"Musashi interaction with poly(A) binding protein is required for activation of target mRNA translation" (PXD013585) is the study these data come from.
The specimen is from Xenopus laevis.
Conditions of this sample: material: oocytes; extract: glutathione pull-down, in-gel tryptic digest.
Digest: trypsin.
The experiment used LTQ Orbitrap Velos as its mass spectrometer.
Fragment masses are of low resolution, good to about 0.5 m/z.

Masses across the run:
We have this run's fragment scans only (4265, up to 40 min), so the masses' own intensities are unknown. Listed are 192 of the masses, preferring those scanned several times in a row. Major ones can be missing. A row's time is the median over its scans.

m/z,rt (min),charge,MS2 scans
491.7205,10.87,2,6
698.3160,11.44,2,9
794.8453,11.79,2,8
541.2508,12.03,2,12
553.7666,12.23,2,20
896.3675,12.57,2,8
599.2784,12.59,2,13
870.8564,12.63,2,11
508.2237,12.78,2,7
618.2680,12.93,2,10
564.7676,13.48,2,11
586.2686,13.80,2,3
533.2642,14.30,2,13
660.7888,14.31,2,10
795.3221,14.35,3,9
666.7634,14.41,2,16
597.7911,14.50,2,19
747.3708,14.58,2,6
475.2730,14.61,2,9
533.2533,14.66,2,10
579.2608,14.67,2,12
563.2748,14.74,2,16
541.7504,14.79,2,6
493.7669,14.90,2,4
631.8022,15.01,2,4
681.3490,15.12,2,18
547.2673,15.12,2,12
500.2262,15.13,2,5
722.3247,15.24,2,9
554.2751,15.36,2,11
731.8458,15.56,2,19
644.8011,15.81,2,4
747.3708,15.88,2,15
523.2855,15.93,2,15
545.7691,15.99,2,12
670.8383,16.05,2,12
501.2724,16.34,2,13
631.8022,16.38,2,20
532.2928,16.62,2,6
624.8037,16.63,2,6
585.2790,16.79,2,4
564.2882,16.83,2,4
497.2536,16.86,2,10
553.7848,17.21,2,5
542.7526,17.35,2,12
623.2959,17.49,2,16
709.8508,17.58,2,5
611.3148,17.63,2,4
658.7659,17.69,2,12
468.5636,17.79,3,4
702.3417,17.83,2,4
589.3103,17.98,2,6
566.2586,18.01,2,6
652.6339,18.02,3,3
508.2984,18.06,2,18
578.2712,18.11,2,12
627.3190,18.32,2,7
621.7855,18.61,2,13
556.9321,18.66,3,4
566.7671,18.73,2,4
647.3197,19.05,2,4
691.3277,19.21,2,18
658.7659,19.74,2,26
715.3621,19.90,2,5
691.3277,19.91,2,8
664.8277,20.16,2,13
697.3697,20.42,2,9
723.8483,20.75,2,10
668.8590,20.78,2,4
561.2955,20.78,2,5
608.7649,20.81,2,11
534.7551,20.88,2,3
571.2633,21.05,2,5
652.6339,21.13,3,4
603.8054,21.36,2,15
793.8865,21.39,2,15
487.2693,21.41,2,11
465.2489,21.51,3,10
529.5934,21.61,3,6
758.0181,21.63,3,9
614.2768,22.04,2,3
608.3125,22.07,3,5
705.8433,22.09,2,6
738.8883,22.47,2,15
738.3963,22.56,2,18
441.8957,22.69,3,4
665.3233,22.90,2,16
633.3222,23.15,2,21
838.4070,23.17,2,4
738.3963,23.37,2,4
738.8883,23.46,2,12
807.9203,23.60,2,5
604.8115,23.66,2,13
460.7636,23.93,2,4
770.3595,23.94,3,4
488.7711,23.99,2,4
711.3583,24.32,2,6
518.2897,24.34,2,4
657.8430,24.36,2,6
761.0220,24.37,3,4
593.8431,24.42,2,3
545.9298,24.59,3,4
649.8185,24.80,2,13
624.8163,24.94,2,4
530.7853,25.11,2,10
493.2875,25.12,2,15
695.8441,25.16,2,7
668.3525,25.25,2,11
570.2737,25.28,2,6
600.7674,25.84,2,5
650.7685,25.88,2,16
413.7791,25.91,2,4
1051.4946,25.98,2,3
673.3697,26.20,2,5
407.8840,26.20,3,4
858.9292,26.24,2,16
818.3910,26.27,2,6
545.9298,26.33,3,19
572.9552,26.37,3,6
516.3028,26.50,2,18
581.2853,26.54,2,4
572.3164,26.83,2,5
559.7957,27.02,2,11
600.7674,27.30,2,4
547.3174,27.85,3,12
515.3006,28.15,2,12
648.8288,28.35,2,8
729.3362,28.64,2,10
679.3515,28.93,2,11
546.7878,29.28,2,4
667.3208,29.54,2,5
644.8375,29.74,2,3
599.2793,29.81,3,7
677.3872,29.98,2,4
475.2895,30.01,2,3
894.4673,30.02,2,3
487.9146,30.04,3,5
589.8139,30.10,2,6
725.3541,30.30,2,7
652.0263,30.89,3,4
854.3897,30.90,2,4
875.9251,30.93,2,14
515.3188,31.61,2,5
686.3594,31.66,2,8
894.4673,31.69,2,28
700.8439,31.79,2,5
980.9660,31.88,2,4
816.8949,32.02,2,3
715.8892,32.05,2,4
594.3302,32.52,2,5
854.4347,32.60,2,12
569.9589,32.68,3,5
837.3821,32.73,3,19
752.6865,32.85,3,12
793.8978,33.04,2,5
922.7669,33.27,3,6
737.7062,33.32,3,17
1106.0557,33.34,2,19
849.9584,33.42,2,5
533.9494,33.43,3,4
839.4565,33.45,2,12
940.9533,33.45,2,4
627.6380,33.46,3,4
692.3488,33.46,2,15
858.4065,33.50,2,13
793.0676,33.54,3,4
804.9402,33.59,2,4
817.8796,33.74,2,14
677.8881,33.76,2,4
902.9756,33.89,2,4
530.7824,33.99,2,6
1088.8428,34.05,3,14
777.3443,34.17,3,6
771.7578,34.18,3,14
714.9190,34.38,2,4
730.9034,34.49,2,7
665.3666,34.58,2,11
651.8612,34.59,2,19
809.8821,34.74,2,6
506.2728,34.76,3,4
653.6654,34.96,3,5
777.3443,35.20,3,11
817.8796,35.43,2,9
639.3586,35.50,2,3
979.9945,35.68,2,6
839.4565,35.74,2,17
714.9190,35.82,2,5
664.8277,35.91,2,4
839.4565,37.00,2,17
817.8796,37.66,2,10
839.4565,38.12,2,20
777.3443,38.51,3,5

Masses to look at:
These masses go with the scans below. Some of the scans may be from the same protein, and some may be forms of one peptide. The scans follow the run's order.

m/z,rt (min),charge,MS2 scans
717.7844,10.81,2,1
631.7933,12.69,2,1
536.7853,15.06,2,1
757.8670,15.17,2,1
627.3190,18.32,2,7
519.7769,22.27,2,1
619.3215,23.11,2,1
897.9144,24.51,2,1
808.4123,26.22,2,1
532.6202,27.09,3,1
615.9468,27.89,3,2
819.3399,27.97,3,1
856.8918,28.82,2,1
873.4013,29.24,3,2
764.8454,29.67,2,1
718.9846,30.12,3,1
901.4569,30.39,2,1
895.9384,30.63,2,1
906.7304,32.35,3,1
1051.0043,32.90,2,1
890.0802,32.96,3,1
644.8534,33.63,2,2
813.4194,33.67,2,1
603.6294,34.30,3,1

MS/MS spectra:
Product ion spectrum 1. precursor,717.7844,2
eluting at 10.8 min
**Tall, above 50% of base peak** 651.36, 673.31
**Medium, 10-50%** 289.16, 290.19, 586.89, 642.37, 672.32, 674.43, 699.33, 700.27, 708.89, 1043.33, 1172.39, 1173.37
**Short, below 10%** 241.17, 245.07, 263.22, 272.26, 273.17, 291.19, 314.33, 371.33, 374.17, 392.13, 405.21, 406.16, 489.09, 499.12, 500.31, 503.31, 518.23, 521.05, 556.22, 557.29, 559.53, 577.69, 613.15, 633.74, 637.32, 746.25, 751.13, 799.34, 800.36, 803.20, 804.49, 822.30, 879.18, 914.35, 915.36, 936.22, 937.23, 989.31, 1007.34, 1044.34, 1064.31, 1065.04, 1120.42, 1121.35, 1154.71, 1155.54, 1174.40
Peptide: KGQGGAGGADDEEED
Estimated probability: 0.99
Source protein: Small ribosomal subunit protein uS4 (rps9.S, Q6GNX6)
Annotation: y(3) (392.13), y(4) (521.05), y(6) (751.13), y(9) (936.22), y(12) (1121.35), b(6) (499.12), b(7) (556.22), b(8) (613.15), b(10) (799.34), b(11) (914.35), b(12) (1043.33), b(13) (1172.39), b(13)^2 (586.89), b(14)^2 (651.36), y(2)-H2O (245.07), b(14)-H2O^2 (642.37), prec-H2O^2 (708.89), b(6) M+1 (500.31), b(7) M+1 (557.29), b(11) M+1 (915.36), y(9) M+1 (937.23), b(12) M+1 (1044.34)

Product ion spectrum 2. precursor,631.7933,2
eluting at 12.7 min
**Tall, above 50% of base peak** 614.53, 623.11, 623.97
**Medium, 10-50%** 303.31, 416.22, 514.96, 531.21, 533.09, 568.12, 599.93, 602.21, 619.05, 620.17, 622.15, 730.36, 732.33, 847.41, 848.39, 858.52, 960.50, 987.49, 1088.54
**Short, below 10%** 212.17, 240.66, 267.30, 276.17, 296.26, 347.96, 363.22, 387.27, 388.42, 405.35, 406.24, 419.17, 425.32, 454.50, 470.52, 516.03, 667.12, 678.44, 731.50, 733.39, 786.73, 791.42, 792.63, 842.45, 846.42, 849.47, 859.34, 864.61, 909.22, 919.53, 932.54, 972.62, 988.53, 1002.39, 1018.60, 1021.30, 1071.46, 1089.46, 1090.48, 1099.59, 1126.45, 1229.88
Peptide: M[Oxidation]QEQQADIQR
Estimated probability: 0.99
Source protein: Dynactin subunit 1 (dctn1, Q6PCJ1)
Annotation: y(2) (303.31), y(3) (416.22), y(4) (531.21), y(5) (602.21), y(6) (730.36), y(7) (858.52), y(8) (987.49), b(2) (276.17), b(3) (405.35), b(4) (533.09), b(6) (732.33), b(7) (847.41), b(8) (960.50), b(9) (1088.54), b(3)-H2O (387.27), b(4)-H2O (514.96), b(9)-NH3 (1071.46), prec-H2O^2 (623.11), y(6) M+1 (731.50), b(6) M+1 (733.39), y(7) M+1 (859.34), y(8) M+1 (988.53), b(9) M+1 (1089.46)

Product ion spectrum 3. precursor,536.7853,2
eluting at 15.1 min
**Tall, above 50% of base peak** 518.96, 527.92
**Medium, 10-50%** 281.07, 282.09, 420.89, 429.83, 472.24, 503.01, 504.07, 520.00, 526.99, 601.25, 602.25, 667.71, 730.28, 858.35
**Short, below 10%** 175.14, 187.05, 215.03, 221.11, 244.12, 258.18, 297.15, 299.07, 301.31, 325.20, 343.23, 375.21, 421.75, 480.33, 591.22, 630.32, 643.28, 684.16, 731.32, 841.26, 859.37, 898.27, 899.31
Peptide: LTQEPESLR
Estimated probability: 0.99
Source protein: Clathrin light chain (cltb.S, A0A8J1MQ88)
Annotation: y(1) (175.14), y(3) (375.21), y(5) (601.25), y(5)^2 (301.31), y(6) (730.28), y(7) (858.35), y(7)^2 (429.83), y(8)^2 (480.33), b(2) (215.03), b(3) (343.23), b(4) (472.24), b(8) (898.27), y(7)-H2O^2 (420.89), b(3)-H2O (325.20), prec-H2O^2 (527.92), y(5) M+1 (602.25), y(6) M+1 (731.32), y(7) M+1 (859.37), b(8) M+1 (899.31)

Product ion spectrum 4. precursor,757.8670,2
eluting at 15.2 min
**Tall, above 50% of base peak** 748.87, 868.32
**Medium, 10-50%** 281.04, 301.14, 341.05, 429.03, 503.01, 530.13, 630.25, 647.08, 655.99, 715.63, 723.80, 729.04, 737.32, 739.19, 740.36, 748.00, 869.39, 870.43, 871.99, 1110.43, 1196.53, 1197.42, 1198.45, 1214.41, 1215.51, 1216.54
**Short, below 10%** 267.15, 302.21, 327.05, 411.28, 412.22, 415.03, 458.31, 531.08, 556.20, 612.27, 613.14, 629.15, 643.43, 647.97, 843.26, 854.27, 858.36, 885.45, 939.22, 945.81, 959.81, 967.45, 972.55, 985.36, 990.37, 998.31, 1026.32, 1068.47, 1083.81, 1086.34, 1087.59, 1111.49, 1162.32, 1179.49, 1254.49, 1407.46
Peptide: MADSGGQPQITQPGK
Estimated probability: 0.99
Source protein: Protein NDRG2 (ndrg2, Q7ZY73)
Annotation: y(3) (301.14), y(4) (429.03), y(5) (530.13), y(8) (868.32), y(11) (1110.43), y(11)^2 (556.20), b(7) (647.08), b(10) (985.36), b(11) (1086.34), b(12) (1214.41), y(4)-NH3 (412.22), y(12)-H2O (1179.49), b(7)-H2O (629.15), b(9)-H2O (854.27), b(11)-H2O (1068.47), prec-H2O^2 (748.87), y(5) M+1 (531.08), b(7) M+1 (647.97), y(8) M+1 (869.39), y(11) M+1 (1111.49), b(12) M+1 (1215.51)

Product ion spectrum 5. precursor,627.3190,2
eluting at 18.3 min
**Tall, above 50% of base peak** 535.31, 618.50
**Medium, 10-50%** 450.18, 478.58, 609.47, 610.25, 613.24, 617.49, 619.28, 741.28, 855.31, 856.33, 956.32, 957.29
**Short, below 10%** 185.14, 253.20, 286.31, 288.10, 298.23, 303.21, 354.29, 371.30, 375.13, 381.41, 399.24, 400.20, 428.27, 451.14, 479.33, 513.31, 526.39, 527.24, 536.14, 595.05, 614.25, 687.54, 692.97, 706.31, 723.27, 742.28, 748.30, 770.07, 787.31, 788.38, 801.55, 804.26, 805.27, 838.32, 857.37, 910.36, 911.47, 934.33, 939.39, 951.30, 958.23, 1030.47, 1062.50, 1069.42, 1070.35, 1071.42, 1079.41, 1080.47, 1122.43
Peptide: AILTNQYM[Oxidation]QR
Estimated probability: 0.99
Source protein: Embryonic polyadenylate-binding protein B (epabp-b, Q6GR16) (or a close relative)
Annotation: y(2) (303.21), y(3) (450.18), y(4) (613.24), y(5) (741.28), y(6) (855.31), y(7) (956.32), y(7)^2 (478.58), y(8) (1069.42), y(8)^2 (535.31), b(3) (298.23), b(4) (399.24), b(5) (513.31), b(7) (804.26), b(8) (951.30), b(9) (1079.41), y(5)-H2O (723.27), y(8)-H2O^2 (526.39), b(7)-NH3 (787.31), b(8)-NH3 (934.33), prec-H2O^2 (618.50), b(4) M+1 (400.20), y(3) M+1 (451.14), y(4) M+1 (614.25), y(5) M+1 (742.28), b(7)-NH3 M+1 (788.38), y(6) M+1 (856.33), y(7) M+1 (957.29), y(8) M+1 (1070.35), b(9) M+1 (1080.47)

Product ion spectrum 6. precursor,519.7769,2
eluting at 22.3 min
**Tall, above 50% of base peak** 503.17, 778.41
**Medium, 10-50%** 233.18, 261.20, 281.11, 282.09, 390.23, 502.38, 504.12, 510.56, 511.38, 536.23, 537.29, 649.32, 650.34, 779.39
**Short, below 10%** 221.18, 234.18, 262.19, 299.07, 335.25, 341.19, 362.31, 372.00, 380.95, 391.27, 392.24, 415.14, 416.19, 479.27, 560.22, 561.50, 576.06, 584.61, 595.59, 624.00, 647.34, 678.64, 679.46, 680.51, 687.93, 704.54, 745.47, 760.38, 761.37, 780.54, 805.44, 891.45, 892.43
Peptide: FLEIGSGTSK
Estimated probability: 0.99
Source protein: RISC-loading complex subunit tarbp2 (tarbp2, Q6GPZ1)
Annotation: y(2) (234.18), y(3) (335.25), y(4) (392.24), y(5) (479.27), y(6) (536.23), y(7) (649.32), y(8) (778.41), y(9) (891.45), b(2) (261.20), b(3) (390.23), b(4) (503.17), b(5) (560.22), b(6) (647.34), b(8) (805.44), b(9) (892.43), y(8)-H2O (760.38), a(2) (233.18), prec-H2O^2 (510.56), b(3) M+1 (391.27), y(6) M+1 (537.29), y(7) M+1 (650.34), y(8) M+1 (779.39)

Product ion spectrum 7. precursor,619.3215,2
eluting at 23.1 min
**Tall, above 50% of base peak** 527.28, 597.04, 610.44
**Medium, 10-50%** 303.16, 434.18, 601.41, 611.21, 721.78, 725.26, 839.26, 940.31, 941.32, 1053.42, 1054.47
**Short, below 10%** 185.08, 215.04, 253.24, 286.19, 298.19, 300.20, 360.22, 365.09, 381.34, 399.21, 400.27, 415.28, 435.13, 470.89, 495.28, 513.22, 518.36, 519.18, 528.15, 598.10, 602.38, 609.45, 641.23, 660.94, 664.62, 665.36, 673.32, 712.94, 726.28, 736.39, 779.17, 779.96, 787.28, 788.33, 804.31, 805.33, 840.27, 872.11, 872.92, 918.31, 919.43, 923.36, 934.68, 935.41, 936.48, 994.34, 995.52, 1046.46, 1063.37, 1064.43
Compared with scan 5, the neutral mass is about 15.99 Da lighter. The peaks in common include that scan's b(3), b(4), b(5), b(7) and y(2). Shifted by that mass: that scan's b(8) to 935.41, b(9) to 1063.37, y(3) to 434.18, y(4) to 597.04, y(5) to 725.26.
Peptide: AILTNQYMQR
Estimated probability: 0.99
Source protein: Embryonic polyadenylate-binding protein B (epabp-b, Q6GR16) (or a close relative)
Annotation: y(2) (303.16), y(3) (434.18), y(4) (597.04), y(5) (725.26), y(6) (839.26), y(7) (940.31), y(8) (1053.42), y(8)^2 (527.28), b(2) (185.08), b(3) (298.19), b(4) (399.21), b(5) (513.22), b(6) (641.23), b(7) (804.31), b(8) (935.41), b(9) (1063.37), y(7)-NH3 (923.36), y(8)-H2O^2 (518.36), b(5)-H2O (495.28), b(7)-NH3 (787.28), b(8)-NH3 (918.31), b(9)-NH3 (1046.46), prec-H2O^2 (610.44), b(4) M+1 (400.27), y(3) M+1 (435.13), y(4) M+1 (598.10), y(5) M+1 (726.28), b(7)-NH3 M+1 (788.33), b(7) M+1 (805.33), y(6) M+1 (840.27), b(8)-NH3 M+1 (919.43), b(8) M+1 (936.48), y(7) M+1 (941.32), y(8) M+1 (1054.47), b(9) M+1 (1064.43)

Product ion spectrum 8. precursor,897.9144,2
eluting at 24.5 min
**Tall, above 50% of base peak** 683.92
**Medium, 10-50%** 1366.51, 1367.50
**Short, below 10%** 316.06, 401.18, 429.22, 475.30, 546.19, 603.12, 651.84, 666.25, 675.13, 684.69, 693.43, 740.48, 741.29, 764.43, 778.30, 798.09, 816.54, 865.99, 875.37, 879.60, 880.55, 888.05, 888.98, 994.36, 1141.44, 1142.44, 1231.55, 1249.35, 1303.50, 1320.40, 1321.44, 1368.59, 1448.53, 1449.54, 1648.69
Peptide: AEDIPQM[Oxidation]DDAFAQTVK
Estimated probability: 0.99
Source protein: Myoferlin isoform X1 (myof.L, A0A8J0T9Y7)
Annotation: y(4) (475.30), y(5) (546.19), y(7) (764.43), y(8) (879.60), y(10) (1141.44), y(12) (1366.51), y(12)^2 (683.92), y(13)^2 (740.48), b(3) (316.06), b(4) (429.22), b(13) (1448.53), b(15) (1648.69), a(4) (401.18), y(10) M+1 (1142.44), y(12) M+1 (1367.50), b(13) M+1 (1449.54)

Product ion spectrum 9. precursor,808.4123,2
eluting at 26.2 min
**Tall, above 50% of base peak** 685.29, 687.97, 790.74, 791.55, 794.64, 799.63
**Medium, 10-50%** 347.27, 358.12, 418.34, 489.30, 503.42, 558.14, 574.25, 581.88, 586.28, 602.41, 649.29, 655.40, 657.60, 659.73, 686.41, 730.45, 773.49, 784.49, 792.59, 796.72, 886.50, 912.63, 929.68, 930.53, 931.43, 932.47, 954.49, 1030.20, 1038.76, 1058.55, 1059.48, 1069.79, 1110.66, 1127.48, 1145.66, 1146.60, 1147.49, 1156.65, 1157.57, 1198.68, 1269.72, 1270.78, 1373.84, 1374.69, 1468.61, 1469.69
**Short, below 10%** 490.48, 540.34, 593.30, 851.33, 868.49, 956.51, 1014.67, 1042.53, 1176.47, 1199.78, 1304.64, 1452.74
Peptide: IEDLSQQ[Deamidated]AQLAAAEK
Estimated probability: 0.90
Could also be: IEDLSQ[Deamidated]QAQLAAAEK (0.10)
Source protein: Nascent polypeptide-associated complex subunit alpha (naca, Q6IP73)
Annotation, assuming the first: y(3) (347.27), y(4) (418.34), y(5) (489.30), y(6) (602.41), y(7) (730.45), y(9) (930.53), y(10) (1058.55), y(11) (1145.66), y(13) (1373.84), b(3) (358.12), b(6) (686.41), b(8) (886.50), b(11) (1198.68), b(12) (1269.72), b(14) (1469.69), y(8)-NH3 (784.49), b(5)-H2O (540.34), b(8)-H2O (868.49), b(10)-NH3 (1110.66), b(14)-NH3 (1452.74), prec-H2O^2 (799.63), y(5) M+1 (490.48), y(9) M+1 (931.43), y(10) M+1 (1059.48), y(11) M+1 (1146.60), b(11) M+1 (1199.78), b(12) M+1 (1270.78)

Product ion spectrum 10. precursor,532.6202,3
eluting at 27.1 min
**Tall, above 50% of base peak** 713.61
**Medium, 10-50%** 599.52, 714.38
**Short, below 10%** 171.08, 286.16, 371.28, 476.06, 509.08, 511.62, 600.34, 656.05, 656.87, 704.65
Peptide: AVDLPHM[Oxidation]DIEALKK
Estimated probability: 0.60
Source protein: Large ribosomal subunit protein uL1 (rpl10a, Q7ZYS8), if the peptide is right
Annotation: y(10)^2 (599.52), y(11)^2 (656.05), y(12)^2 (713.61), y(12)^3 (476.06), b(2) (171.08), b(3) (286.16)

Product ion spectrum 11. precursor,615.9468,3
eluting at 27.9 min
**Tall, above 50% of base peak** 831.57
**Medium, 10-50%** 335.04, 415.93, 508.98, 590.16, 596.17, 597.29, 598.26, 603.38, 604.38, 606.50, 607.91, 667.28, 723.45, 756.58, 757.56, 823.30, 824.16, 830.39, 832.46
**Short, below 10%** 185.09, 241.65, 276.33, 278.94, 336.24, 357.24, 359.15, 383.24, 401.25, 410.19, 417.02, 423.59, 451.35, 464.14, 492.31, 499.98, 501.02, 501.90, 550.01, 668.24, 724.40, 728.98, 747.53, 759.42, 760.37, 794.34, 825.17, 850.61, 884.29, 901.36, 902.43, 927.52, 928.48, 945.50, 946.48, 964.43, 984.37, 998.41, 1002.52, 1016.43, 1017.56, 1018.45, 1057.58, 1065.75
Peptide: AISEPNFSVAYANM[Oxidation]C[Carbamidomethyl]R
Estimated probability: 0.99
Source protein: a variant or close relative of Eukaryotic Translation initiation factor 4 gamma, 1 S homeolog isoform X1 (eif4g1.S, A0A8J0VDY6)
Annotation: y(2) (335.04), y(4) (596.17), y(5) (667.28), y(6) (830.39), y(6)^2 (415.93), y(7) (901.36), y(7)^2 (451.35), y(12)^2 (723.45), y(14)^2 (831.57), b(2) (185.09), b(4) (401.25), b(7) (759.42), b(8)^2 (423.59), b(9) (945.50), b(10) (1016.43), b(10)^2 (508.98), b(11)^2 (590.16), b(14)^2 (756.58), y(7)-NH3 (884.29), b(4)-H2O (383.24), y(3)-H2O or b(9)-H2O^2 (464.14), y(5) M+1 (668.24), y(7) M+1 (902.43), b(9) M+1 (946.48), b(10) M+1 (1017.56)

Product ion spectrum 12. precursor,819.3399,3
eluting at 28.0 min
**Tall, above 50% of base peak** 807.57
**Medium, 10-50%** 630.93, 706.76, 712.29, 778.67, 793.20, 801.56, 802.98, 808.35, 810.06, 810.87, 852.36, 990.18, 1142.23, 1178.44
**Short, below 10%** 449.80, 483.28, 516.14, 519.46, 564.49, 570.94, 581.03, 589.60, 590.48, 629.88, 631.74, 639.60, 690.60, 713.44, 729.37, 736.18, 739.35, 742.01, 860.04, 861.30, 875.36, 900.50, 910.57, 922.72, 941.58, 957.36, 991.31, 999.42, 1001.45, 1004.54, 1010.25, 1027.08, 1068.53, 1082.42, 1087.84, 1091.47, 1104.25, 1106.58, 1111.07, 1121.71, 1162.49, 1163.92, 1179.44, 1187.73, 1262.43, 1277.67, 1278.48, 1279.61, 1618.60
Peptide: TIM[Oxidation]VNYNPETVSTDYDM[Oxidation]C[Carbamidomethyl]DR
Estimated probability: 0.99
Source protein: Multifunctional protein CAD (cad.L, A0A8J1KQN7)
Annotation: y(5) (712.29), y(6) (875.36), y(7) (990.18), y(8) (1091.47), y(9) (1178.44), y(13)^2 (802.98), y(14)^2 (860.04), y(15)^2 (941.58), b(7) (852.36), b(11) (1278.48), b(10)-NH3 (1162.49), b(11)-H2O^2 or y(10)-NH3^2 (630.93), y(7) M+1 (991.31), b(11) M+1 (1279.61)

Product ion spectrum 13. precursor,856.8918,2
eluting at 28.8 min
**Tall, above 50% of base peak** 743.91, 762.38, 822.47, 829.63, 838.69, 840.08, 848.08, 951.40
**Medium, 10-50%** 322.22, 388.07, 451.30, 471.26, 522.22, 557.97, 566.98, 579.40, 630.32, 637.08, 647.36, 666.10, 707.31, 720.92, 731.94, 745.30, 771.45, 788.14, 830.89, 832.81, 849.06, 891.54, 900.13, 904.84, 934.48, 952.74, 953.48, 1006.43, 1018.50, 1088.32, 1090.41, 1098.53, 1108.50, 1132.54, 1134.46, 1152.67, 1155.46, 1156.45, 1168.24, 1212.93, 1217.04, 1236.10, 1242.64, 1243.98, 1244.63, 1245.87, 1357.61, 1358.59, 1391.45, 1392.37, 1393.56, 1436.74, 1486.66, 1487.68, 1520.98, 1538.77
Peptide: ILEDSGFEDQQEFR
Estimated probability: 0.99
Source protein: TBC1 domain family member 4 (tbc1d4.L, A0A8J1M7A9)
Annotation: y(2) (322.22), y(3) (451.30), y(4) (579.40), y(5) (707.31), y(6) (822.47), y(7) (951.40), y(8) (1098.53), y(9) (1155.46), y(10) (1242.64), y(11) (1357.61), y(12) (1486.66), y(12)^2 (743.91), b(4) (471.26), b(7) (762.38), b(8) (891.54), b(9) (1006.43), b(10) (1134.46), b(13) (1538.77), b(11)-H2O (1244.63), prec-H2O^2 (848.08), y(11) M+1 (1358.59), y(12) M+1 (1487.68)

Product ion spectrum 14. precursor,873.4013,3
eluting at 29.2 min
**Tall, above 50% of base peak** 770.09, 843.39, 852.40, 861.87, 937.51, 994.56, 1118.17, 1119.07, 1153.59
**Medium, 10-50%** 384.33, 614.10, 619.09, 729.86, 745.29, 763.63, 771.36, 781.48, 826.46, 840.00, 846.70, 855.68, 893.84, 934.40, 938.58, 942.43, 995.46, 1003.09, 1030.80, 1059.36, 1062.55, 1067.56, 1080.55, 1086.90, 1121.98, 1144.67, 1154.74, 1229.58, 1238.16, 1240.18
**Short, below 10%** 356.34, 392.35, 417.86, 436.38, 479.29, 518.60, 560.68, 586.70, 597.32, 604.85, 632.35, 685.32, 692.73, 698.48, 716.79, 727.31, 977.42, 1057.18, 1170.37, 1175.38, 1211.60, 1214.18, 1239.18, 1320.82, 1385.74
Peptide: AAGLATM[Oxidation]ISTM[Dioxidation]RPDIDNMDEYVR
Estimated probability: 0.40
Source protein: Splicing factor 3B subunit 1 (sf3b1, O57683), if the peptide is right
Annotation: y(13)^2 (843.39), y(14)^2 (893.84), y(15)^2 (937.51), y(17)^2 (1067.56), y(18)^2 (1118.17), y(19)^2 (1153.59), y(21)^3 (826.46), b(5) (384.33), b(7) (632.35), b(8) (745.29), b(16)^2 (846.70), y(19)-H2O^2 (1144.67), y(21)-H2O^2 (1229.58), b(8)-H2O (727.31), a(5) (356.34)

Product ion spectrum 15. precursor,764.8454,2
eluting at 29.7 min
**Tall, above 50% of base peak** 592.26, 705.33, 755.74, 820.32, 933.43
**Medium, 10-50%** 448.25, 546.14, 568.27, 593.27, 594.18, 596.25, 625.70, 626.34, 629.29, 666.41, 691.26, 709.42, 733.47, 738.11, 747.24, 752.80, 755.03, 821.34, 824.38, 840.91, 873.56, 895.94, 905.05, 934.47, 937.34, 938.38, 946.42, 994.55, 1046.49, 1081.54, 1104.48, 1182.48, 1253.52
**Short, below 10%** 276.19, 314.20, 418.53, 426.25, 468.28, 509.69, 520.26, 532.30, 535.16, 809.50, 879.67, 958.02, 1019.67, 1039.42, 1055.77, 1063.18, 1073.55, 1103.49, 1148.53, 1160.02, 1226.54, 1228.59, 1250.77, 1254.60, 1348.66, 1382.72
Peptide: YDM[Oxidation]GILDLGSGDEK
Estimated probability: 0.99
Source protein: Protein strawberry notch homolog 1 (sbno1.S, A0A8J0U7M5)
Annotation: y(2) (276.19), y(4) (448.25), y(5) (535.16), y(6) (592.26), y(7) (705.33), y(8) (820.32), y(9) (933.43), y(10) (1046.49), y(11) (1103.49), y(12) (1250.77), b(3) (426.25), b(5) (596.25), b(6) (709.42), b(7) (824.38), b(8) (937.34), b(9) (994.55), b(10) (1081.54), b(12) (1253.52), b(13) (1382.72), y(13)-NH3 (1348.66), b(6)-H2O (691.26), a(5) (568.27), prec-H2O^2 (755.74), y(6) M+1 (593.27), y(8) M+1 (821.34), y(9) M+1 (934.47), b(8) M+1 (938.38), b(12) M+1 (1254.60)

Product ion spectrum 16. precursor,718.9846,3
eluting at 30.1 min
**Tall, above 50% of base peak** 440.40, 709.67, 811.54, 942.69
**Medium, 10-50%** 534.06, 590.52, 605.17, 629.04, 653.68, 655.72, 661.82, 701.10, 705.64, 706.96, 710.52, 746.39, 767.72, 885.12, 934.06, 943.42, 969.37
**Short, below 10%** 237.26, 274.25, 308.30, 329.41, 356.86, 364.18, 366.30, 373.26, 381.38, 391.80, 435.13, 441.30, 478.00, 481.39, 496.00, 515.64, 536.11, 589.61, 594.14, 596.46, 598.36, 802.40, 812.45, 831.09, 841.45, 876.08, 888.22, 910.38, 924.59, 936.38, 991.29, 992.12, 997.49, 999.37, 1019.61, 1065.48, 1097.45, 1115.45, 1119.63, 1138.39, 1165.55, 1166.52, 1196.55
Peptide: no confident match

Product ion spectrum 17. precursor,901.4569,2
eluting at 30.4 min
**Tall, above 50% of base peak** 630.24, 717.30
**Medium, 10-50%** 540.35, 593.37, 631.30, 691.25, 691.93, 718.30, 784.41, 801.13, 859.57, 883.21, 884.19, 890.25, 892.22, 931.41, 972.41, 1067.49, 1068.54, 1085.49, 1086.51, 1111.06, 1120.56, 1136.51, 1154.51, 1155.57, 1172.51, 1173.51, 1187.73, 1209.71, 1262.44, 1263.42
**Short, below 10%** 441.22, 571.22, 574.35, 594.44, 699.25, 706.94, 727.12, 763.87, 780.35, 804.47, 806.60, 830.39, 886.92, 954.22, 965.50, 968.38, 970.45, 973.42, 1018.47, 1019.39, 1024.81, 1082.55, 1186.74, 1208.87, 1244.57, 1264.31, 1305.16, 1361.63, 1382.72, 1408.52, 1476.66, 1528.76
Peptide: LLVDVDESTLSPEEQK
Estimated probability: 0.99
Source protein: Splicing factor 3B subunit 1 (sf3b1, O57683)
Annotation: y(5) (630.24), y(6) (717.30), y(7) (830.39), y(8) (931.41), y(9) (1018.47), y(10)^2 (574.35), y(11) (1262.44), y(12) (1361.63), y(13) (1476.66), b(4) (441.22), b(5) (540.35), b(7) (784.41), b(9) (972.41), b(10) (1085.49), b(11) (1172.51), y(6)-H2O (699.25), y(11)-H2O (1244.57), b(10)-H2O (1067.49), b(11)-H2O (1154.51), prec-H2O^2 (892.22), y(5) M+1 (631.30), y(6) M+1 (718.30), b(9) M+1 (973.42), y(9) M+1 (1019.39), b(10)-H2O M+1 (1068.54), b(10) M+1 (1086.51), b(11)-H2O M+1 (1155.57), b(11) M+1 (1173.51)

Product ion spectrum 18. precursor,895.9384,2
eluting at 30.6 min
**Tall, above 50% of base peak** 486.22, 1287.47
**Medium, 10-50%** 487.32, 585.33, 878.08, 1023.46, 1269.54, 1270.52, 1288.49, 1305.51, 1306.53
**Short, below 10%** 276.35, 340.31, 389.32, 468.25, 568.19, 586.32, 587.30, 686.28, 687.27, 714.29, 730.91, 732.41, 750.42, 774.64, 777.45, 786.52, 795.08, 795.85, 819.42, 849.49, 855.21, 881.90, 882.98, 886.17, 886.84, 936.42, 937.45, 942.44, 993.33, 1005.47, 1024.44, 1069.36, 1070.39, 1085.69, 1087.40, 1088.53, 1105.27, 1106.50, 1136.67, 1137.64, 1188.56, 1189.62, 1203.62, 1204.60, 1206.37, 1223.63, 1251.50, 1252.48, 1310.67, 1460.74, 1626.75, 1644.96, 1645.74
Peptide: TTYDSSLSSYTVPLEK
Estimated probability: 0.99
Source protein: Ataxin-2-like protein isoform X1 (atxn2l.L, A0A8J1LST8)
Annotation: y(4) (486.22), y(5) (585.33), y(6) (686.28), y(7) (849.49), y(8) (936.42), y(9) (1023.46), y(10) (1136.67), y(11) (1223.63), y(12) (1310.67), b(8) (855.21), b(9) (942.44), b(10) (1105.27), b(11) (1206.37), b(12) (1305.51), y(4)-H2O (468.25), y(9)-H2O (1005.47), b(10)-H2O (1087.40), b(11)-H2O (1188.56), b(12)-H2O (1287.47), b(15)-H2O (1626.75), prec-H2O^2 (886.84), y(4) M+1 (487.32), y(6) M+1 (687.27), y(8) M+1 (937.45), y(9) M+1 (1024.44), b(10)-H2O M+1 (1088.53), y(10) M+1 (1137.64), b(11)-H2O M+1 (1189.62), b(12)-H2O M+1 (1288.49), b(12) M+1 (1306.53)

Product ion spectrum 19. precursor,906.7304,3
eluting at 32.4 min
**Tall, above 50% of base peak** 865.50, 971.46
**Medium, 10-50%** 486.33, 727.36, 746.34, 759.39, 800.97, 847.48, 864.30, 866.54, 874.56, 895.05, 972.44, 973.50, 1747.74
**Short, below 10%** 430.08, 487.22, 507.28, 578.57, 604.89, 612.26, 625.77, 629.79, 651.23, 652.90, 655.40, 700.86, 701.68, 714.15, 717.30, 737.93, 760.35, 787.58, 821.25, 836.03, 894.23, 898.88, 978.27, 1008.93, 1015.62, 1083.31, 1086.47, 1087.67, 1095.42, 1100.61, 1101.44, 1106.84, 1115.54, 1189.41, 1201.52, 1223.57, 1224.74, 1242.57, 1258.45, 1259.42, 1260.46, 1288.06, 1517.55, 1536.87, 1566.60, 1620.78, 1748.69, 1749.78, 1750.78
Peptide: M[Oxidation]TEEPLM[Oxidation]C[Carbamidomethyl]AYC[Carbamidomethyl]VTEPGAGSDVAGLK
Estimated probability: 0.99
Source protein: Medium-chain specific acyl-CoA dehydrogenase, mitochondrial (acadm.L, Q6DEB8)
Annotation: y(8) (746.34), y(11) (971.46), y(11)^2 (486.33), y(12) (1100.61), y(13) (1201.52), b(6) (717.30), b(7) (864.30), b(9) (1095.42), b(10) (1258.45), b(12) (1517.55), b(12)^2 (759.39), b(14) (1747.74), b(13)-H2O^2 (800.97), b(14)-H2O^2 (865.50), y(10) or b(14)^2 (874.56), y(11) M+1 (972.44), b(10) M+1 (1259.42), b(14) M+1 (1748.69)

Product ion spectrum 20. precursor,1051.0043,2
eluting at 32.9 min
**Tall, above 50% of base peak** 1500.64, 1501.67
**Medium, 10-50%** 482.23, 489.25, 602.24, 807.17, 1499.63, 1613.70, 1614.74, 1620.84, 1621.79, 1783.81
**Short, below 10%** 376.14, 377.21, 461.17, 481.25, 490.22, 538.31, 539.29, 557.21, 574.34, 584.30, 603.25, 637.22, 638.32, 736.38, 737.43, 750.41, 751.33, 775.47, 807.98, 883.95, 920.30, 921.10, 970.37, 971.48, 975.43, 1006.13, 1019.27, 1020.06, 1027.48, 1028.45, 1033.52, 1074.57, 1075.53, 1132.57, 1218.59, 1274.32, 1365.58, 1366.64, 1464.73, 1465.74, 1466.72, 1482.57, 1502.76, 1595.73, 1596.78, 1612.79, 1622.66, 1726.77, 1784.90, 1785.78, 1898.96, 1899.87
Peptide: DM[Dioxidation]IILPEMVGSM[Oxidation]VGVYNGK
Estimated probability: 0.35
Source protein: Small ribosomal subunit protein uS19 (rps15, P20342), if the peptide is right
Annotation: y(4) (481.25), y(6) (637.22), y(7) (736.38), y(9) (970.37), y(10) (1027.48), b(8) (975.43), b(9) (1074.57), b(11) (1218.59), b(12) (1365.58), b(13) (1464.73), b(15) (1620.84), b(16) (1783.81), y(14)-H2O (1465.74), b(9) M+1 (1075.53), b(15) M+1 (1621.79), b(16) M+1 (1784.90)

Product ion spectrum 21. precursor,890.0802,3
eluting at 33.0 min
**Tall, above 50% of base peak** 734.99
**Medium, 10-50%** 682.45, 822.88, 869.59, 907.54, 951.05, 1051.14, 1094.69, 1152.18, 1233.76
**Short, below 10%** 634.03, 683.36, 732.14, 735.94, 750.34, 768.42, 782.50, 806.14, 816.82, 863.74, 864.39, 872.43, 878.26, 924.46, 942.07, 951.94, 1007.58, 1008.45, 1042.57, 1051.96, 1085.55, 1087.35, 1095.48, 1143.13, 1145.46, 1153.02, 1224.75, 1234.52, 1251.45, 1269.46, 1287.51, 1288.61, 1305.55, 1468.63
Peptide: TTYDSSLSSYTVPLEKDNTDEFR
Estimated probability: 0.99
Source protein: Ataxin-2-like protein isoform X1 (atxn2l.L, A0A8J1LST8)
Annotation: y(11)^2 (682.45), y(12)^2 (732.14), y(13)^2 (782.50), y(14)^2 (863.74), y(15)^2 (907.54), y(16)^2 (951.05), y(17)^2 (1007.58), y(18)^2 (1051.14), y(19)^2 (1094.69), y(20)^2 (1152.18), y(21)^2 (1233.76), b(12) (1305.55), y(21)-H2O^2 (1224.75), b(7)-H2O (750.34), b(12)-H2O (1287.51), b(15)^2 or y(21)^3 (822.88), y(7)-H2O or b(16)-H2O^2 (878.26), b(12)-H2O M+1 (1288.61)

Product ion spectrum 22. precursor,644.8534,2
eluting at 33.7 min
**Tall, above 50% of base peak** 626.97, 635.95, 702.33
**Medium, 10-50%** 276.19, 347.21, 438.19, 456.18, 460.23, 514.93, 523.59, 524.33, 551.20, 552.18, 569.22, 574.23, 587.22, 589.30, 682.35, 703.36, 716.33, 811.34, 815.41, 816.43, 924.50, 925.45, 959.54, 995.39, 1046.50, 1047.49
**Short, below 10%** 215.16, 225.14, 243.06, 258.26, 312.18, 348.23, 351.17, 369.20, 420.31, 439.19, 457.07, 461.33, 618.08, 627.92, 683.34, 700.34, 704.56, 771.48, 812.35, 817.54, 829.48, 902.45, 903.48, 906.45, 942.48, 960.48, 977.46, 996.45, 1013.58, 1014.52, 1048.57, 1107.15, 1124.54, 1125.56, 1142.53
Peptide: ELSGSILELAEK
Estimated probability: 0.99
Source protein: Uncharacterized protein (XELAEV_18010842mg, A0A974DXI1)
Annotation: y(2) (276.19), y(3) (347.21), y(4) (460.23), y(5) (589.30), y(6) (702.33), y(7) (815.41), y(8) (902.45), y(9) (959.54), y(10) (1046.50), b(2) (243.06), b(6) (587.22), b(7) (700.34), b(8) (829.48), b(10) (1013.58), b(11) (1142.53), y(10)-H2O^2 (514.93), b(2)-H2O (225.14), b(3)-H2O (312.18), b(4)-H2O (369.20), b(5)-H2O (456.18), b(6)-H2O (569.22), b(7)-H2O (682.35), b(8)-H2O (811.34), b(9)-H2O (924.50), b(11)-H2O (1124.54), a(2) (215.16), prec-H2O^2 (635.95), b(5)-H2O M+1 (457.07), y(4) M+1 (461.33), b(7)-H2O M+1 (683.34), y(6) M+1 (703.36), b(8)-H2O M+1 (812.35), y(7) M+1 (816.43), y(8) M+1 (903.48), b(9)-H2O M+1 (925.45), y(9) M+1 (960.48), b(10) M+1 (1014.52), y(10) M+1 (1047.49)

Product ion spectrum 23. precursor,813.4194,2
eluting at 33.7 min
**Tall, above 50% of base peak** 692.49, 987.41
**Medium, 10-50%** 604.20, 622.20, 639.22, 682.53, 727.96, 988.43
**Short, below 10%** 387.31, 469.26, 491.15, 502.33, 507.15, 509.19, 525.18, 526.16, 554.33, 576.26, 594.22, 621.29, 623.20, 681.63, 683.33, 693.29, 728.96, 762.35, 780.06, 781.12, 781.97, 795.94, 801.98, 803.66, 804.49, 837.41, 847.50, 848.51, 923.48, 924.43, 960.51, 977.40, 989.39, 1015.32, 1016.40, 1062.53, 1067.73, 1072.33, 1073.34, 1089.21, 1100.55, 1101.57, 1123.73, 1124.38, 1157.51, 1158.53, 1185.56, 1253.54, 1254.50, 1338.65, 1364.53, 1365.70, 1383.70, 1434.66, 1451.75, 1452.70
Peptide: GNAPEGLPQLM[Oxidation]DVLR
Estimated probability: 0.99
Source protein: CCR4-NOT transcription complex subunit 1 isoform X1 (cnot1.S, A0A8J0V6Y7)
Annotation: y(3) (387.31), y(4) (502.33), y(6) (762.35), y(8) (987.41), y(9) (1100.55), y(10) (1157.51), y(12) (1383.70), y(12)^2 (692.49), y(13)^2 (727.96), b(7) (639.22), b(11) (1124.38), b(14) (1451.75), b(6)-NH3 (509.19), b(7)-H2O (621.29), b(7)-NH3 (622.20), prec-H2O^2 (804.49), b(7)-NH3 M+1 (623.20), y(8) M+1 (988.43), y(9) M+1 (1101.57), y(10) M+1 (1158.53)

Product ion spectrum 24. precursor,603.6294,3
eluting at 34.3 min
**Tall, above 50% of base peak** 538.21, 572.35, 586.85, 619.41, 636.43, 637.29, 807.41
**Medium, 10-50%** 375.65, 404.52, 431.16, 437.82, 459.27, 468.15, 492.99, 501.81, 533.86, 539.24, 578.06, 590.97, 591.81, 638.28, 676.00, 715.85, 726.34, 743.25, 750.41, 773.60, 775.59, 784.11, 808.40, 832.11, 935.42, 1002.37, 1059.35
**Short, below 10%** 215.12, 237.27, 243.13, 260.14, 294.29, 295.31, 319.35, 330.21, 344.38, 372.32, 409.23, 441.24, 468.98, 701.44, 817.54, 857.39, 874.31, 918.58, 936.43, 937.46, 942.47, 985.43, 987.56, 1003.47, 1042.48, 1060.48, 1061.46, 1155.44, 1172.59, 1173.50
Peptide: LESELGNMQGLVEDFK
Estimated probability: 0.99
Source protein: Keratin, type II cytoskeletal 8 (krt8.L, A0A974DRN8) (or a close relative)
Annotation: y(2) (294.29), y(3) (409.23), y(4) (538.21), y(5) (637.29), y(5)^2 (319.35), y(6) (750.41), y(6)^2 (375.65), y(7) (807.41), y(8) (935.42), y(8)^2 (468.15), y(9)^2 (533.86), y(10)^2 (590.97), y(11)^2 (619.41), y(12)^2 (676.00), y(14)^2 (784.11), b(2) (243.13), b(3) (330.21), b(5) (572.35), b(7) (743.25), b(8) (874.31), b(8)^2 (437.82), b(9) (1002.37), b(9)^2 (501.81), b(10) (1059.35), b(11) (1172.59), b(11)^2 (586.85), b(12)^2 (636.43), b(15)^2 (832.11), b(4)-H2O (441.24), b(7)-NH3 (726.34), b(8)-NH3 (857.39), b(9)-NH3 (985.43), b(9)-H2O^2 (492.99), b(10)-NH3 (1042.48), a(2) (215.12), a(4) (431.16), b(4) or y(8)-H2O^2 (459.27), y(4) M+1 (539.24), y(5) M+1 (638.28), y(7) M+1 (808.40), y(8) M+1 (936.43), b(9) M+1 (1003.47), b(10) M+1 (1060.48), b(11) M+1 (1173.50)

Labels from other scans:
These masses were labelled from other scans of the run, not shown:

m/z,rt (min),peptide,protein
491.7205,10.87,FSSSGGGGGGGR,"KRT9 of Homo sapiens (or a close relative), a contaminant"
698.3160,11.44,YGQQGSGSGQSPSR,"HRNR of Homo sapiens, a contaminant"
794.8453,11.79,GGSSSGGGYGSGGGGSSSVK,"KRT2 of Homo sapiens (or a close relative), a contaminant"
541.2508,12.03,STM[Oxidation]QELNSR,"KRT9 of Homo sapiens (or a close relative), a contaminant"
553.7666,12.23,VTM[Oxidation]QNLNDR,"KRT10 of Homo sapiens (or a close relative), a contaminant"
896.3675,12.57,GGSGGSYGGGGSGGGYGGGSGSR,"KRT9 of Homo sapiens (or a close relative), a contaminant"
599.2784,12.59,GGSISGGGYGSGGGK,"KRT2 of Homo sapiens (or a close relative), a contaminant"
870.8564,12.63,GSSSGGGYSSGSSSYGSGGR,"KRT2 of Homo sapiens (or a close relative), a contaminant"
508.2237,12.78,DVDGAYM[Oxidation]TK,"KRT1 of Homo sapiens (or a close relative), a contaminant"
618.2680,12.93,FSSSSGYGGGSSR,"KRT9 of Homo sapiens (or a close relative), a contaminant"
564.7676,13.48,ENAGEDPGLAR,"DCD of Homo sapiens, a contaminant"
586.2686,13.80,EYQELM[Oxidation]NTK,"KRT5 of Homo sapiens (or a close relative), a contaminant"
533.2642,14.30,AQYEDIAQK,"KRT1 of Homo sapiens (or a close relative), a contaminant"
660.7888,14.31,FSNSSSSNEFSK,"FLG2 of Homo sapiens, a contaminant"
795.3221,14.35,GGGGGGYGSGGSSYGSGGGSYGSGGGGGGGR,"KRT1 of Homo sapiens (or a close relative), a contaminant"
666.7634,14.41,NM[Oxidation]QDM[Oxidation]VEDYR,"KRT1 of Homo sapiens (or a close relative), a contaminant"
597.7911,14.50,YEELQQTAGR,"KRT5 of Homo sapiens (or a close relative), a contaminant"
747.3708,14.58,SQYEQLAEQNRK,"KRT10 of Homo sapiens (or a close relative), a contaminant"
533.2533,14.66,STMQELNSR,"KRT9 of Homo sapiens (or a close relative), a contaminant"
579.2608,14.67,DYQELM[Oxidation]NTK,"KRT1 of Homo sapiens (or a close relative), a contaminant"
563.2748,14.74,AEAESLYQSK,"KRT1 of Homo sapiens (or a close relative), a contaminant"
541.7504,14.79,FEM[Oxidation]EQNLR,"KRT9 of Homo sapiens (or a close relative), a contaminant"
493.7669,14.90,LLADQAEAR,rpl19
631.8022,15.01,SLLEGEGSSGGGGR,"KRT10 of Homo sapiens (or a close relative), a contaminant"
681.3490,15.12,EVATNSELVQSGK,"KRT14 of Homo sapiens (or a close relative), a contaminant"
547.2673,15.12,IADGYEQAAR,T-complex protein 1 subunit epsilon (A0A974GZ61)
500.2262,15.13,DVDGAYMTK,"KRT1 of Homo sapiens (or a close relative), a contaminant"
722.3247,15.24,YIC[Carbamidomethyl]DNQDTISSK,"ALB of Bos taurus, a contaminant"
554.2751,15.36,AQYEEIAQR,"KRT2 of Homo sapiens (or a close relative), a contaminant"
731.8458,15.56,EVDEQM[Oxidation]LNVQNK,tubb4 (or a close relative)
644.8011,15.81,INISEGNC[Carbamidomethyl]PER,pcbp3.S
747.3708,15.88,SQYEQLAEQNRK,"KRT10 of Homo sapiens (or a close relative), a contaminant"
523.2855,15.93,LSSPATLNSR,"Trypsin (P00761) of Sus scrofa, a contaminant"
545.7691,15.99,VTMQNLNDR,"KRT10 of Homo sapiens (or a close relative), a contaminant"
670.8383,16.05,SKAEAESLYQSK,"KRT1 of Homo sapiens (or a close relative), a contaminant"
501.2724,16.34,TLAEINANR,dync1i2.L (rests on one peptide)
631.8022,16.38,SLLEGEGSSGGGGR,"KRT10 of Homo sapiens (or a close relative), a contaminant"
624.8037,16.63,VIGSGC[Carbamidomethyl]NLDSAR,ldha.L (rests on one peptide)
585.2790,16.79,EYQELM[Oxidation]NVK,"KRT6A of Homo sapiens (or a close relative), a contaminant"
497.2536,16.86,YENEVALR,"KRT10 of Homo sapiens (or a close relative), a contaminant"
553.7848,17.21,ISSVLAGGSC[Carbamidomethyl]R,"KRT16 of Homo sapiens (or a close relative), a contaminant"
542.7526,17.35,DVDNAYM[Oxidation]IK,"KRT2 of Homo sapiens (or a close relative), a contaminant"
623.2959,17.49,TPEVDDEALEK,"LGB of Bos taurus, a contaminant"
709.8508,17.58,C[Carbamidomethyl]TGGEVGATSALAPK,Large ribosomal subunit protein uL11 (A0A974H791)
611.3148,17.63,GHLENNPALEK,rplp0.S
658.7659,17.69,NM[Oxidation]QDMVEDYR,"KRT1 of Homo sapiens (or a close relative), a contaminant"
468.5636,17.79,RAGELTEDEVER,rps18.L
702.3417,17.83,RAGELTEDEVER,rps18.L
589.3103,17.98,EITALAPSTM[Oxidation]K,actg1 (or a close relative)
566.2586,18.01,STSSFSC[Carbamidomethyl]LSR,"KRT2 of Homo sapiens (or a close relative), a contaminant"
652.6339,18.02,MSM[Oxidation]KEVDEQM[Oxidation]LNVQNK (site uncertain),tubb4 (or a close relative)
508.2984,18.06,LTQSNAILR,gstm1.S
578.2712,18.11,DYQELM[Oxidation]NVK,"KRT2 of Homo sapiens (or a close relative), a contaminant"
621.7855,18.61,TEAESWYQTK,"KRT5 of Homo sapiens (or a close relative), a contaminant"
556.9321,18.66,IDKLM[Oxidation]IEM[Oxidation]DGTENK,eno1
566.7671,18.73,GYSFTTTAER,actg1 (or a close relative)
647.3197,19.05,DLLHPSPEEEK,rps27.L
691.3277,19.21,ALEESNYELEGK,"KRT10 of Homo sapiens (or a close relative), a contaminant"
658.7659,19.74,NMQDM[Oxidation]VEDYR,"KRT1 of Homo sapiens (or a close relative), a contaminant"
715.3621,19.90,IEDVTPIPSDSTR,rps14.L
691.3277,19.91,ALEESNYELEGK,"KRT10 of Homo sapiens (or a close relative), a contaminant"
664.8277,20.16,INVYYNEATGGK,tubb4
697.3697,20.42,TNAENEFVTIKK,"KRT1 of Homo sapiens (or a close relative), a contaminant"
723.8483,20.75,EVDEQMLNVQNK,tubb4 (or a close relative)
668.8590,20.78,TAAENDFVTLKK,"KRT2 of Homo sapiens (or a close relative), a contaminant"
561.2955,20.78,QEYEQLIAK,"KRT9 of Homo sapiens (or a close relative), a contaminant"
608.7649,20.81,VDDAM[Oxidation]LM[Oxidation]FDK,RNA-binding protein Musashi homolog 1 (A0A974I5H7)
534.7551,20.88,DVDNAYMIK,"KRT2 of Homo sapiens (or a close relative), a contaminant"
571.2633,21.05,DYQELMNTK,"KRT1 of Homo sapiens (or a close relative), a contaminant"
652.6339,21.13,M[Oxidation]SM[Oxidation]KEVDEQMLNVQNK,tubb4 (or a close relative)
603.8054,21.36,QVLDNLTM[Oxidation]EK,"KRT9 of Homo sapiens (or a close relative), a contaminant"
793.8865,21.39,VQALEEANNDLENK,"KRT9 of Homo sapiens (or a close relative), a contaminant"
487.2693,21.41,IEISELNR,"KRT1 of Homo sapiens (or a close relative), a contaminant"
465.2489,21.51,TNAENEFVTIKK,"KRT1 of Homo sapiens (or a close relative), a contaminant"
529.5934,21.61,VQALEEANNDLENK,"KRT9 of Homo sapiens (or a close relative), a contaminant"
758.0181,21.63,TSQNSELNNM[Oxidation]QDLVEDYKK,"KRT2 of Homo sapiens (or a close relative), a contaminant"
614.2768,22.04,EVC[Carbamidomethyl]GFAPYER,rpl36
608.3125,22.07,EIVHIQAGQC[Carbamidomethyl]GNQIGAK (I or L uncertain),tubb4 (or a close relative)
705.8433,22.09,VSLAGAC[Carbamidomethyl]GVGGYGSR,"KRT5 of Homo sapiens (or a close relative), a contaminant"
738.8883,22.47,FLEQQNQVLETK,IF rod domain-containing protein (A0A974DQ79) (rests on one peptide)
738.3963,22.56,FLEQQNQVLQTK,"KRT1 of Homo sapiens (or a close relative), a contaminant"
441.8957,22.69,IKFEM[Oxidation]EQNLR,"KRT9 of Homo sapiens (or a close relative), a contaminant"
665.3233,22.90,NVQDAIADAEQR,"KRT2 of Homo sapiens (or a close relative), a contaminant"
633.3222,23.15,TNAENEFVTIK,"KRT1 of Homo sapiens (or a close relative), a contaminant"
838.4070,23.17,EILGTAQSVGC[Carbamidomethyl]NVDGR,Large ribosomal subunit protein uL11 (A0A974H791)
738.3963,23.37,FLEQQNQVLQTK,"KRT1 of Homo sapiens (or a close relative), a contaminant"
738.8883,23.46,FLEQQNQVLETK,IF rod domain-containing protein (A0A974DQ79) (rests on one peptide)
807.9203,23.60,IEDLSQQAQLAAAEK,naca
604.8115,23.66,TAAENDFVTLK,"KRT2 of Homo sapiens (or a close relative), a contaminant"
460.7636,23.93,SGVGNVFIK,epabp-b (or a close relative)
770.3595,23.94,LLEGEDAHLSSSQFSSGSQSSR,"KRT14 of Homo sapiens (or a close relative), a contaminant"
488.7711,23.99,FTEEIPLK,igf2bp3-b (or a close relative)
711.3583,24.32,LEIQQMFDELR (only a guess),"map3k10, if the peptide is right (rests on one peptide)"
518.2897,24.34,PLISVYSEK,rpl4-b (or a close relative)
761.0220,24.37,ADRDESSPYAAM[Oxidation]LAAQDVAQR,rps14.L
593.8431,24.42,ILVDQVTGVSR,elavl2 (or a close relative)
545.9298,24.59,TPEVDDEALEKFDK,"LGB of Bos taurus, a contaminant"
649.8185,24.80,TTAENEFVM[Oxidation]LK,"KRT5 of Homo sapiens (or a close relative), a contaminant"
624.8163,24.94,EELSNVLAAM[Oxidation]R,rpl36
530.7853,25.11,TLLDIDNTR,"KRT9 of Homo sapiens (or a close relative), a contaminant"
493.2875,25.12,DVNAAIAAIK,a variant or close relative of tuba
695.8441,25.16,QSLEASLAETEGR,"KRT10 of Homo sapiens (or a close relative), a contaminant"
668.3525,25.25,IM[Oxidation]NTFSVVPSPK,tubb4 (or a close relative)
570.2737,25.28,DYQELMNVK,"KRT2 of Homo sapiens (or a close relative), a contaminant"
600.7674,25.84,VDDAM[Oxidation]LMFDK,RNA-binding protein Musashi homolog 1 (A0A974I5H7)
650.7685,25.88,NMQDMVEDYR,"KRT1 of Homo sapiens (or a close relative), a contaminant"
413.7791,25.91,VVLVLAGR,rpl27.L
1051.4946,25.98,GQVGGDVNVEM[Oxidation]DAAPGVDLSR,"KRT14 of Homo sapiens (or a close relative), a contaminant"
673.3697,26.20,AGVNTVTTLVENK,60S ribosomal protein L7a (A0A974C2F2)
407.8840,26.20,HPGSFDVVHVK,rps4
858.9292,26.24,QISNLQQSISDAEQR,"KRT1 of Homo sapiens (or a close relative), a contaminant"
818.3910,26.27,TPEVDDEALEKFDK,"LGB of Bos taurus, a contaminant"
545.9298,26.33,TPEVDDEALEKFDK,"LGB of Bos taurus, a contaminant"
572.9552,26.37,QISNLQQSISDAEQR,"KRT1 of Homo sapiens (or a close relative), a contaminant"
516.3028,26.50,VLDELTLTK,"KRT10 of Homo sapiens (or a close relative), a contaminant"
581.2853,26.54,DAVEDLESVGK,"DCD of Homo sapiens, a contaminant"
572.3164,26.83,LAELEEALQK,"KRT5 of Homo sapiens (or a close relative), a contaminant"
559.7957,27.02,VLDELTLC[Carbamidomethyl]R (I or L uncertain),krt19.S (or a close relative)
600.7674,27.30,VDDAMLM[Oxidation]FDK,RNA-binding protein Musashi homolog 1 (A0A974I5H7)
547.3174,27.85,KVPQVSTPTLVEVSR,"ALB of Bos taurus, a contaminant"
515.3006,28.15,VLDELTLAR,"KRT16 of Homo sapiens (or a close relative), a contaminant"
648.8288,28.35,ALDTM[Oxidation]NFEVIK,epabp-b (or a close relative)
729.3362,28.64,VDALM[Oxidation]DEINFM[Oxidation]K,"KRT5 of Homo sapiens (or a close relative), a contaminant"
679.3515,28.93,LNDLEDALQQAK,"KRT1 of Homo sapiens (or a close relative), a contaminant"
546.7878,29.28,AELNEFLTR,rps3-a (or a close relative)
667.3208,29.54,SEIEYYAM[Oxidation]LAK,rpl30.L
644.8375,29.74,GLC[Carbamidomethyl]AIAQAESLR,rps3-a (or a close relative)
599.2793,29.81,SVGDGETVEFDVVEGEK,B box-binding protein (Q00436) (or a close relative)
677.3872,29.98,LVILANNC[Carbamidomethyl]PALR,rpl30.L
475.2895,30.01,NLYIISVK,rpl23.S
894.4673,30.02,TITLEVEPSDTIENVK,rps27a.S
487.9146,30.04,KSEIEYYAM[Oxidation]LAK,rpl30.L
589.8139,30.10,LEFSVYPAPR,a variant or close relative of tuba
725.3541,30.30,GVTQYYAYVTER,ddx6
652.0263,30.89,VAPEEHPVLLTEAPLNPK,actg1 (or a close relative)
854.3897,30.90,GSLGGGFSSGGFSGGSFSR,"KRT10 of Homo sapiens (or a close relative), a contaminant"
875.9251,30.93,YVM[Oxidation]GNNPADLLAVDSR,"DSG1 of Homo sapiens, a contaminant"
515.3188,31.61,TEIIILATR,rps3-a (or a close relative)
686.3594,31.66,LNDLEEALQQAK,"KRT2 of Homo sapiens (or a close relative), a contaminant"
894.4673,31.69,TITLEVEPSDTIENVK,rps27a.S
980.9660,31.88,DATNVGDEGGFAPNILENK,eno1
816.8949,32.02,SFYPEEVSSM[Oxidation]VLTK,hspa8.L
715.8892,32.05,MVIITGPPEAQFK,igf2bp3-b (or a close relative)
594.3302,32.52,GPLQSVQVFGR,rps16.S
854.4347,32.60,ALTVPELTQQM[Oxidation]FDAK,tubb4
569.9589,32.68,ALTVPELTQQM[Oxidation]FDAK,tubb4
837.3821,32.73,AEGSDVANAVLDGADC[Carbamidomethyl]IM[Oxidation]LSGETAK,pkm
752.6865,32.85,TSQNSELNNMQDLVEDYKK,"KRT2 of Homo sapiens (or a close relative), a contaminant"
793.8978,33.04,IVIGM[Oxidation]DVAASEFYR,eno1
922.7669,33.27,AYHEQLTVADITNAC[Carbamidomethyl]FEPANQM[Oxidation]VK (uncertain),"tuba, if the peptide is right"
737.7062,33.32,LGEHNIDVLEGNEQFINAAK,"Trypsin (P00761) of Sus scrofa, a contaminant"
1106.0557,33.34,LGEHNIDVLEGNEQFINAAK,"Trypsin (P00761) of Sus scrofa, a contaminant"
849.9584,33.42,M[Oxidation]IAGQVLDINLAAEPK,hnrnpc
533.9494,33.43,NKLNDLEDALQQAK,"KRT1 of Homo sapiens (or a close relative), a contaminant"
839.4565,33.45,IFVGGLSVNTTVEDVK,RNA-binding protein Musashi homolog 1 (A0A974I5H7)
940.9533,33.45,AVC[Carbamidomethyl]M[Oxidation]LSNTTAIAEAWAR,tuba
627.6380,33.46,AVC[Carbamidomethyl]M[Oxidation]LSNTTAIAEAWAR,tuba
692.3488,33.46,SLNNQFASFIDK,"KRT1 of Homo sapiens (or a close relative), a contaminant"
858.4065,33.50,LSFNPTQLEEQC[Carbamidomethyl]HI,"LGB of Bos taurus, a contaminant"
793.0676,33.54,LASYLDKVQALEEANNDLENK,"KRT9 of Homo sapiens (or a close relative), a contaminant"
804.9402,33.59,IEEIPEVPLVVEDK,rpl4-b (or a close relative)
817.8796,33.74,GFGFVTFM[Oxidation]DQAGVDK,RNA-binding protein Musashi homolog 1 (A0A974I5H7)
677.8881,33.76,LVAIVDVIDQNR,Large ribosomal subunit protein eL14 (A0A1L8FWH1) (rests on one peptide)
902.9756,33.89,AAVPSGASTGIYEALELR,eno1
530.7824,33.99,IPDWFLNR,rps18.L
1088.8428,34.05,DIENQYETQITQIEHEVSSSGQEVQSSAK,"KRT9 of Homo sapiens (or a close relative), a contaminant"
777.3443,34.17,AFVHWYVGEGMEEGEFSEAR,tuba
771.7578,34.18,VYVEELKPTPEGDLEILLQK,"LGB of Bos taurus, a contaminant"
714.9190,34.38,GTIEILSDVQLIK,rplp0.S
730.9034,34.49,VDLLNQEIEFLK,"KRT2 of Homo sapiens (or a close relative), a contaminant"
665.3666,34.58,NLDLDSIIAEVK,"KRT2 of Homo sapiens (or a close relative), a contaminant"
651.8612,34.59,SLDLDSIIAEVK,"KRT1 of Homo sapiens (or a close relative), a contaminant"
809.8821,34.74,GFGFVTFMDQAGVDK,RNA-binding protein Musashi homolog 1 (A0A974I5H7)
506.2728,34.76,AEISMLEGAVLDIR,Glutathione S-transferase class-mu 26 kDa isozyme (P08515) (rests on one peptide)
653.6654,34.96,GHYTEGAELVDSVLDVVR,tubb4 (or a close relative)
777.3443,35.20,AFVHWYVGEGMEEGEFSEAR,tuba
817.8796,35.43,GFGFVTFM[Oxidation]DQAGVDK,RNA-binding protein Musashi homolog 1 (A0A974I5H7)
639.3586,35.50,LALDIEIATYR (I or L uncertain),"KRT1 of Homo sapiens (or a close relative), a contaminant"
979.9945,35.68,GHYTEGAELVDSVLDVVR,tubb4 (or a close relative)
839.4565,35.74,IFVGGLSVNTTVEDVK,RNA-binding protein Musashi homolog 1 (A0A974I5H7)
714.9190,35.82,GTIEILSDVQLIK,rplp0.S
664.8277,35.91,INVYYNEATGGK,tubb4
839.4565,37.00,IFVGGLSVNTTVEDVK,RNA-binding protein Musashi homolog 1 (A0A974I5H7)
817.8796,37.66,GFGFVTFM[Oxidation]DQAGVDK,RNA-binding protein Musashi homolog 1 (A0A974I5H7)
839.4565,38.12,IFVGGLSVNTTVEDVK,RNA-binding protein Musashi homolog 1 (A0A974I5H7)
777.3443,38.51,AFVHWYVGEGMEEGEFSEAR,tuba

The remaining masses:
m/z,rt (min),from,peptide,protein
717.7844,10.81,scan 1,KGQGGAGGADDEEED,rps9.S
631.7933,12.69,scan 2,M[Oxidation]QEQQADIQR,dctn1
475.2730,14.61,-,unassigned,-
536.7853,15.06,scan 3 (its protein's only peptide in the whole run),LTQEPESLR,cltb.S (rests on one peptide)
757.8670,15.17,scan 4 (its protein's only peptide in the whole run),MADSGGQPQITQPGK,ndrg2 (rests on one peptide)
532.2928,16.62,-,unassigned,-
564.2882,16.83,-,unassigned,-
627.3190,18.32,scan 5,AILTNQYM[Oxidation]QR,epabp-b (or a close relative)
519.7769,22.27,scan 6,FLEIGSGTSK,tarbp2
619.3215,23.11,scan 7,AILTNQYMQR,epabp-b (or a close relative)
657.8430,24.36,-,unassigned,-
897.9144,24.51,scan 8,AEDIPQM[Oxidation]DDAFAQTVK,myof.L
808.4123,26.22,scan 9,IEDLSQQ[Deamidated]AQLAAAEK (site uncertain),naca
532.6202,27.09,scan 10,AVDLPHM[Oxidation]DIEALKK (uncertain),"rpl10a, if the peptide is right"
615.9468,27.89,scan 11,AISEPNFSVAYANM[Oxidation]C[Carbamidomethyl]R,a variant or close relative of eif4g1.S
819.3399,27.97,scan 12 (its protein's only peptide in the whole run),TIM[Oxidation]VNYNPETVSTDYDM[Oxidation]C[Carbamidomethyl]DR,cad.L (rests on one peptide)
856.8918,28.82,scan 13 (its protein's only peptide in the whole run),ILEDSGFEDQQEFR,tbc1d4.L (rests on one peptide)
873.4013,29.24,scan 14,AAGLATM[Oxidation]ISTM[Dioxidation]RPDIDNMDEYVR (only a guess),"sf3b1, if the peptide is right"
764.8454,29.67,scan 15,YDM[Oxidation]GILDLGSGDEK,sbno1.S
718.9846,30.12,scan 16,unassigned,-
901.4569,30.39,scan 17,LLVDVDESTLSPEEQK,sf3b1
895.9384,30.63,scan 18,TTYDSSLSSYTVPLEK,atxn2l.L
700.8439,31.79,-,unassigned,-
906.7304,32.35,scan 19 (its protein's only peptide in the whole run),M[Oxidation]TEEPLM[Oxidation]C[Carbamidomethyl]AYC[Carbamidomethyl]VTEPGAGSDVAGLK,acadm.L (rests on one peptide)
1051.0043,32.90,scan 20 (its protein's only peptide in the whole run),DM[Dioxidation]IILPEMVGSM[Oxidation]VGVYNGK (only a guess),"rps15, if the peptide is right (rests on one peptide)"
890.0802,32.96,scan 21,TTYDSSLSSYTVPLEKDNTDEFR,atxn2l.L
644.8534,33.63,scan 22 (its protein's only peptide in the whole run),ELSGSILELAEK,Uncharacterized protein (A0A974DXI1) (rests on one peptide)
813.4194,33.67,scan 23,GNAPEGLPQLM[Oxidation]DVLR,cnot1.S
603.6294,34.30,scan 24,LESELGNMQGLVEDFK,krt8.L (or a close relative)

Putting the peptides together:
- Scans 18 and 21: 2 peptides of Ataxin-2-like protein isoform X1 (atxn2l.L, A0A8J1LST8). These scans cover residues 213-235 of its 946 residues.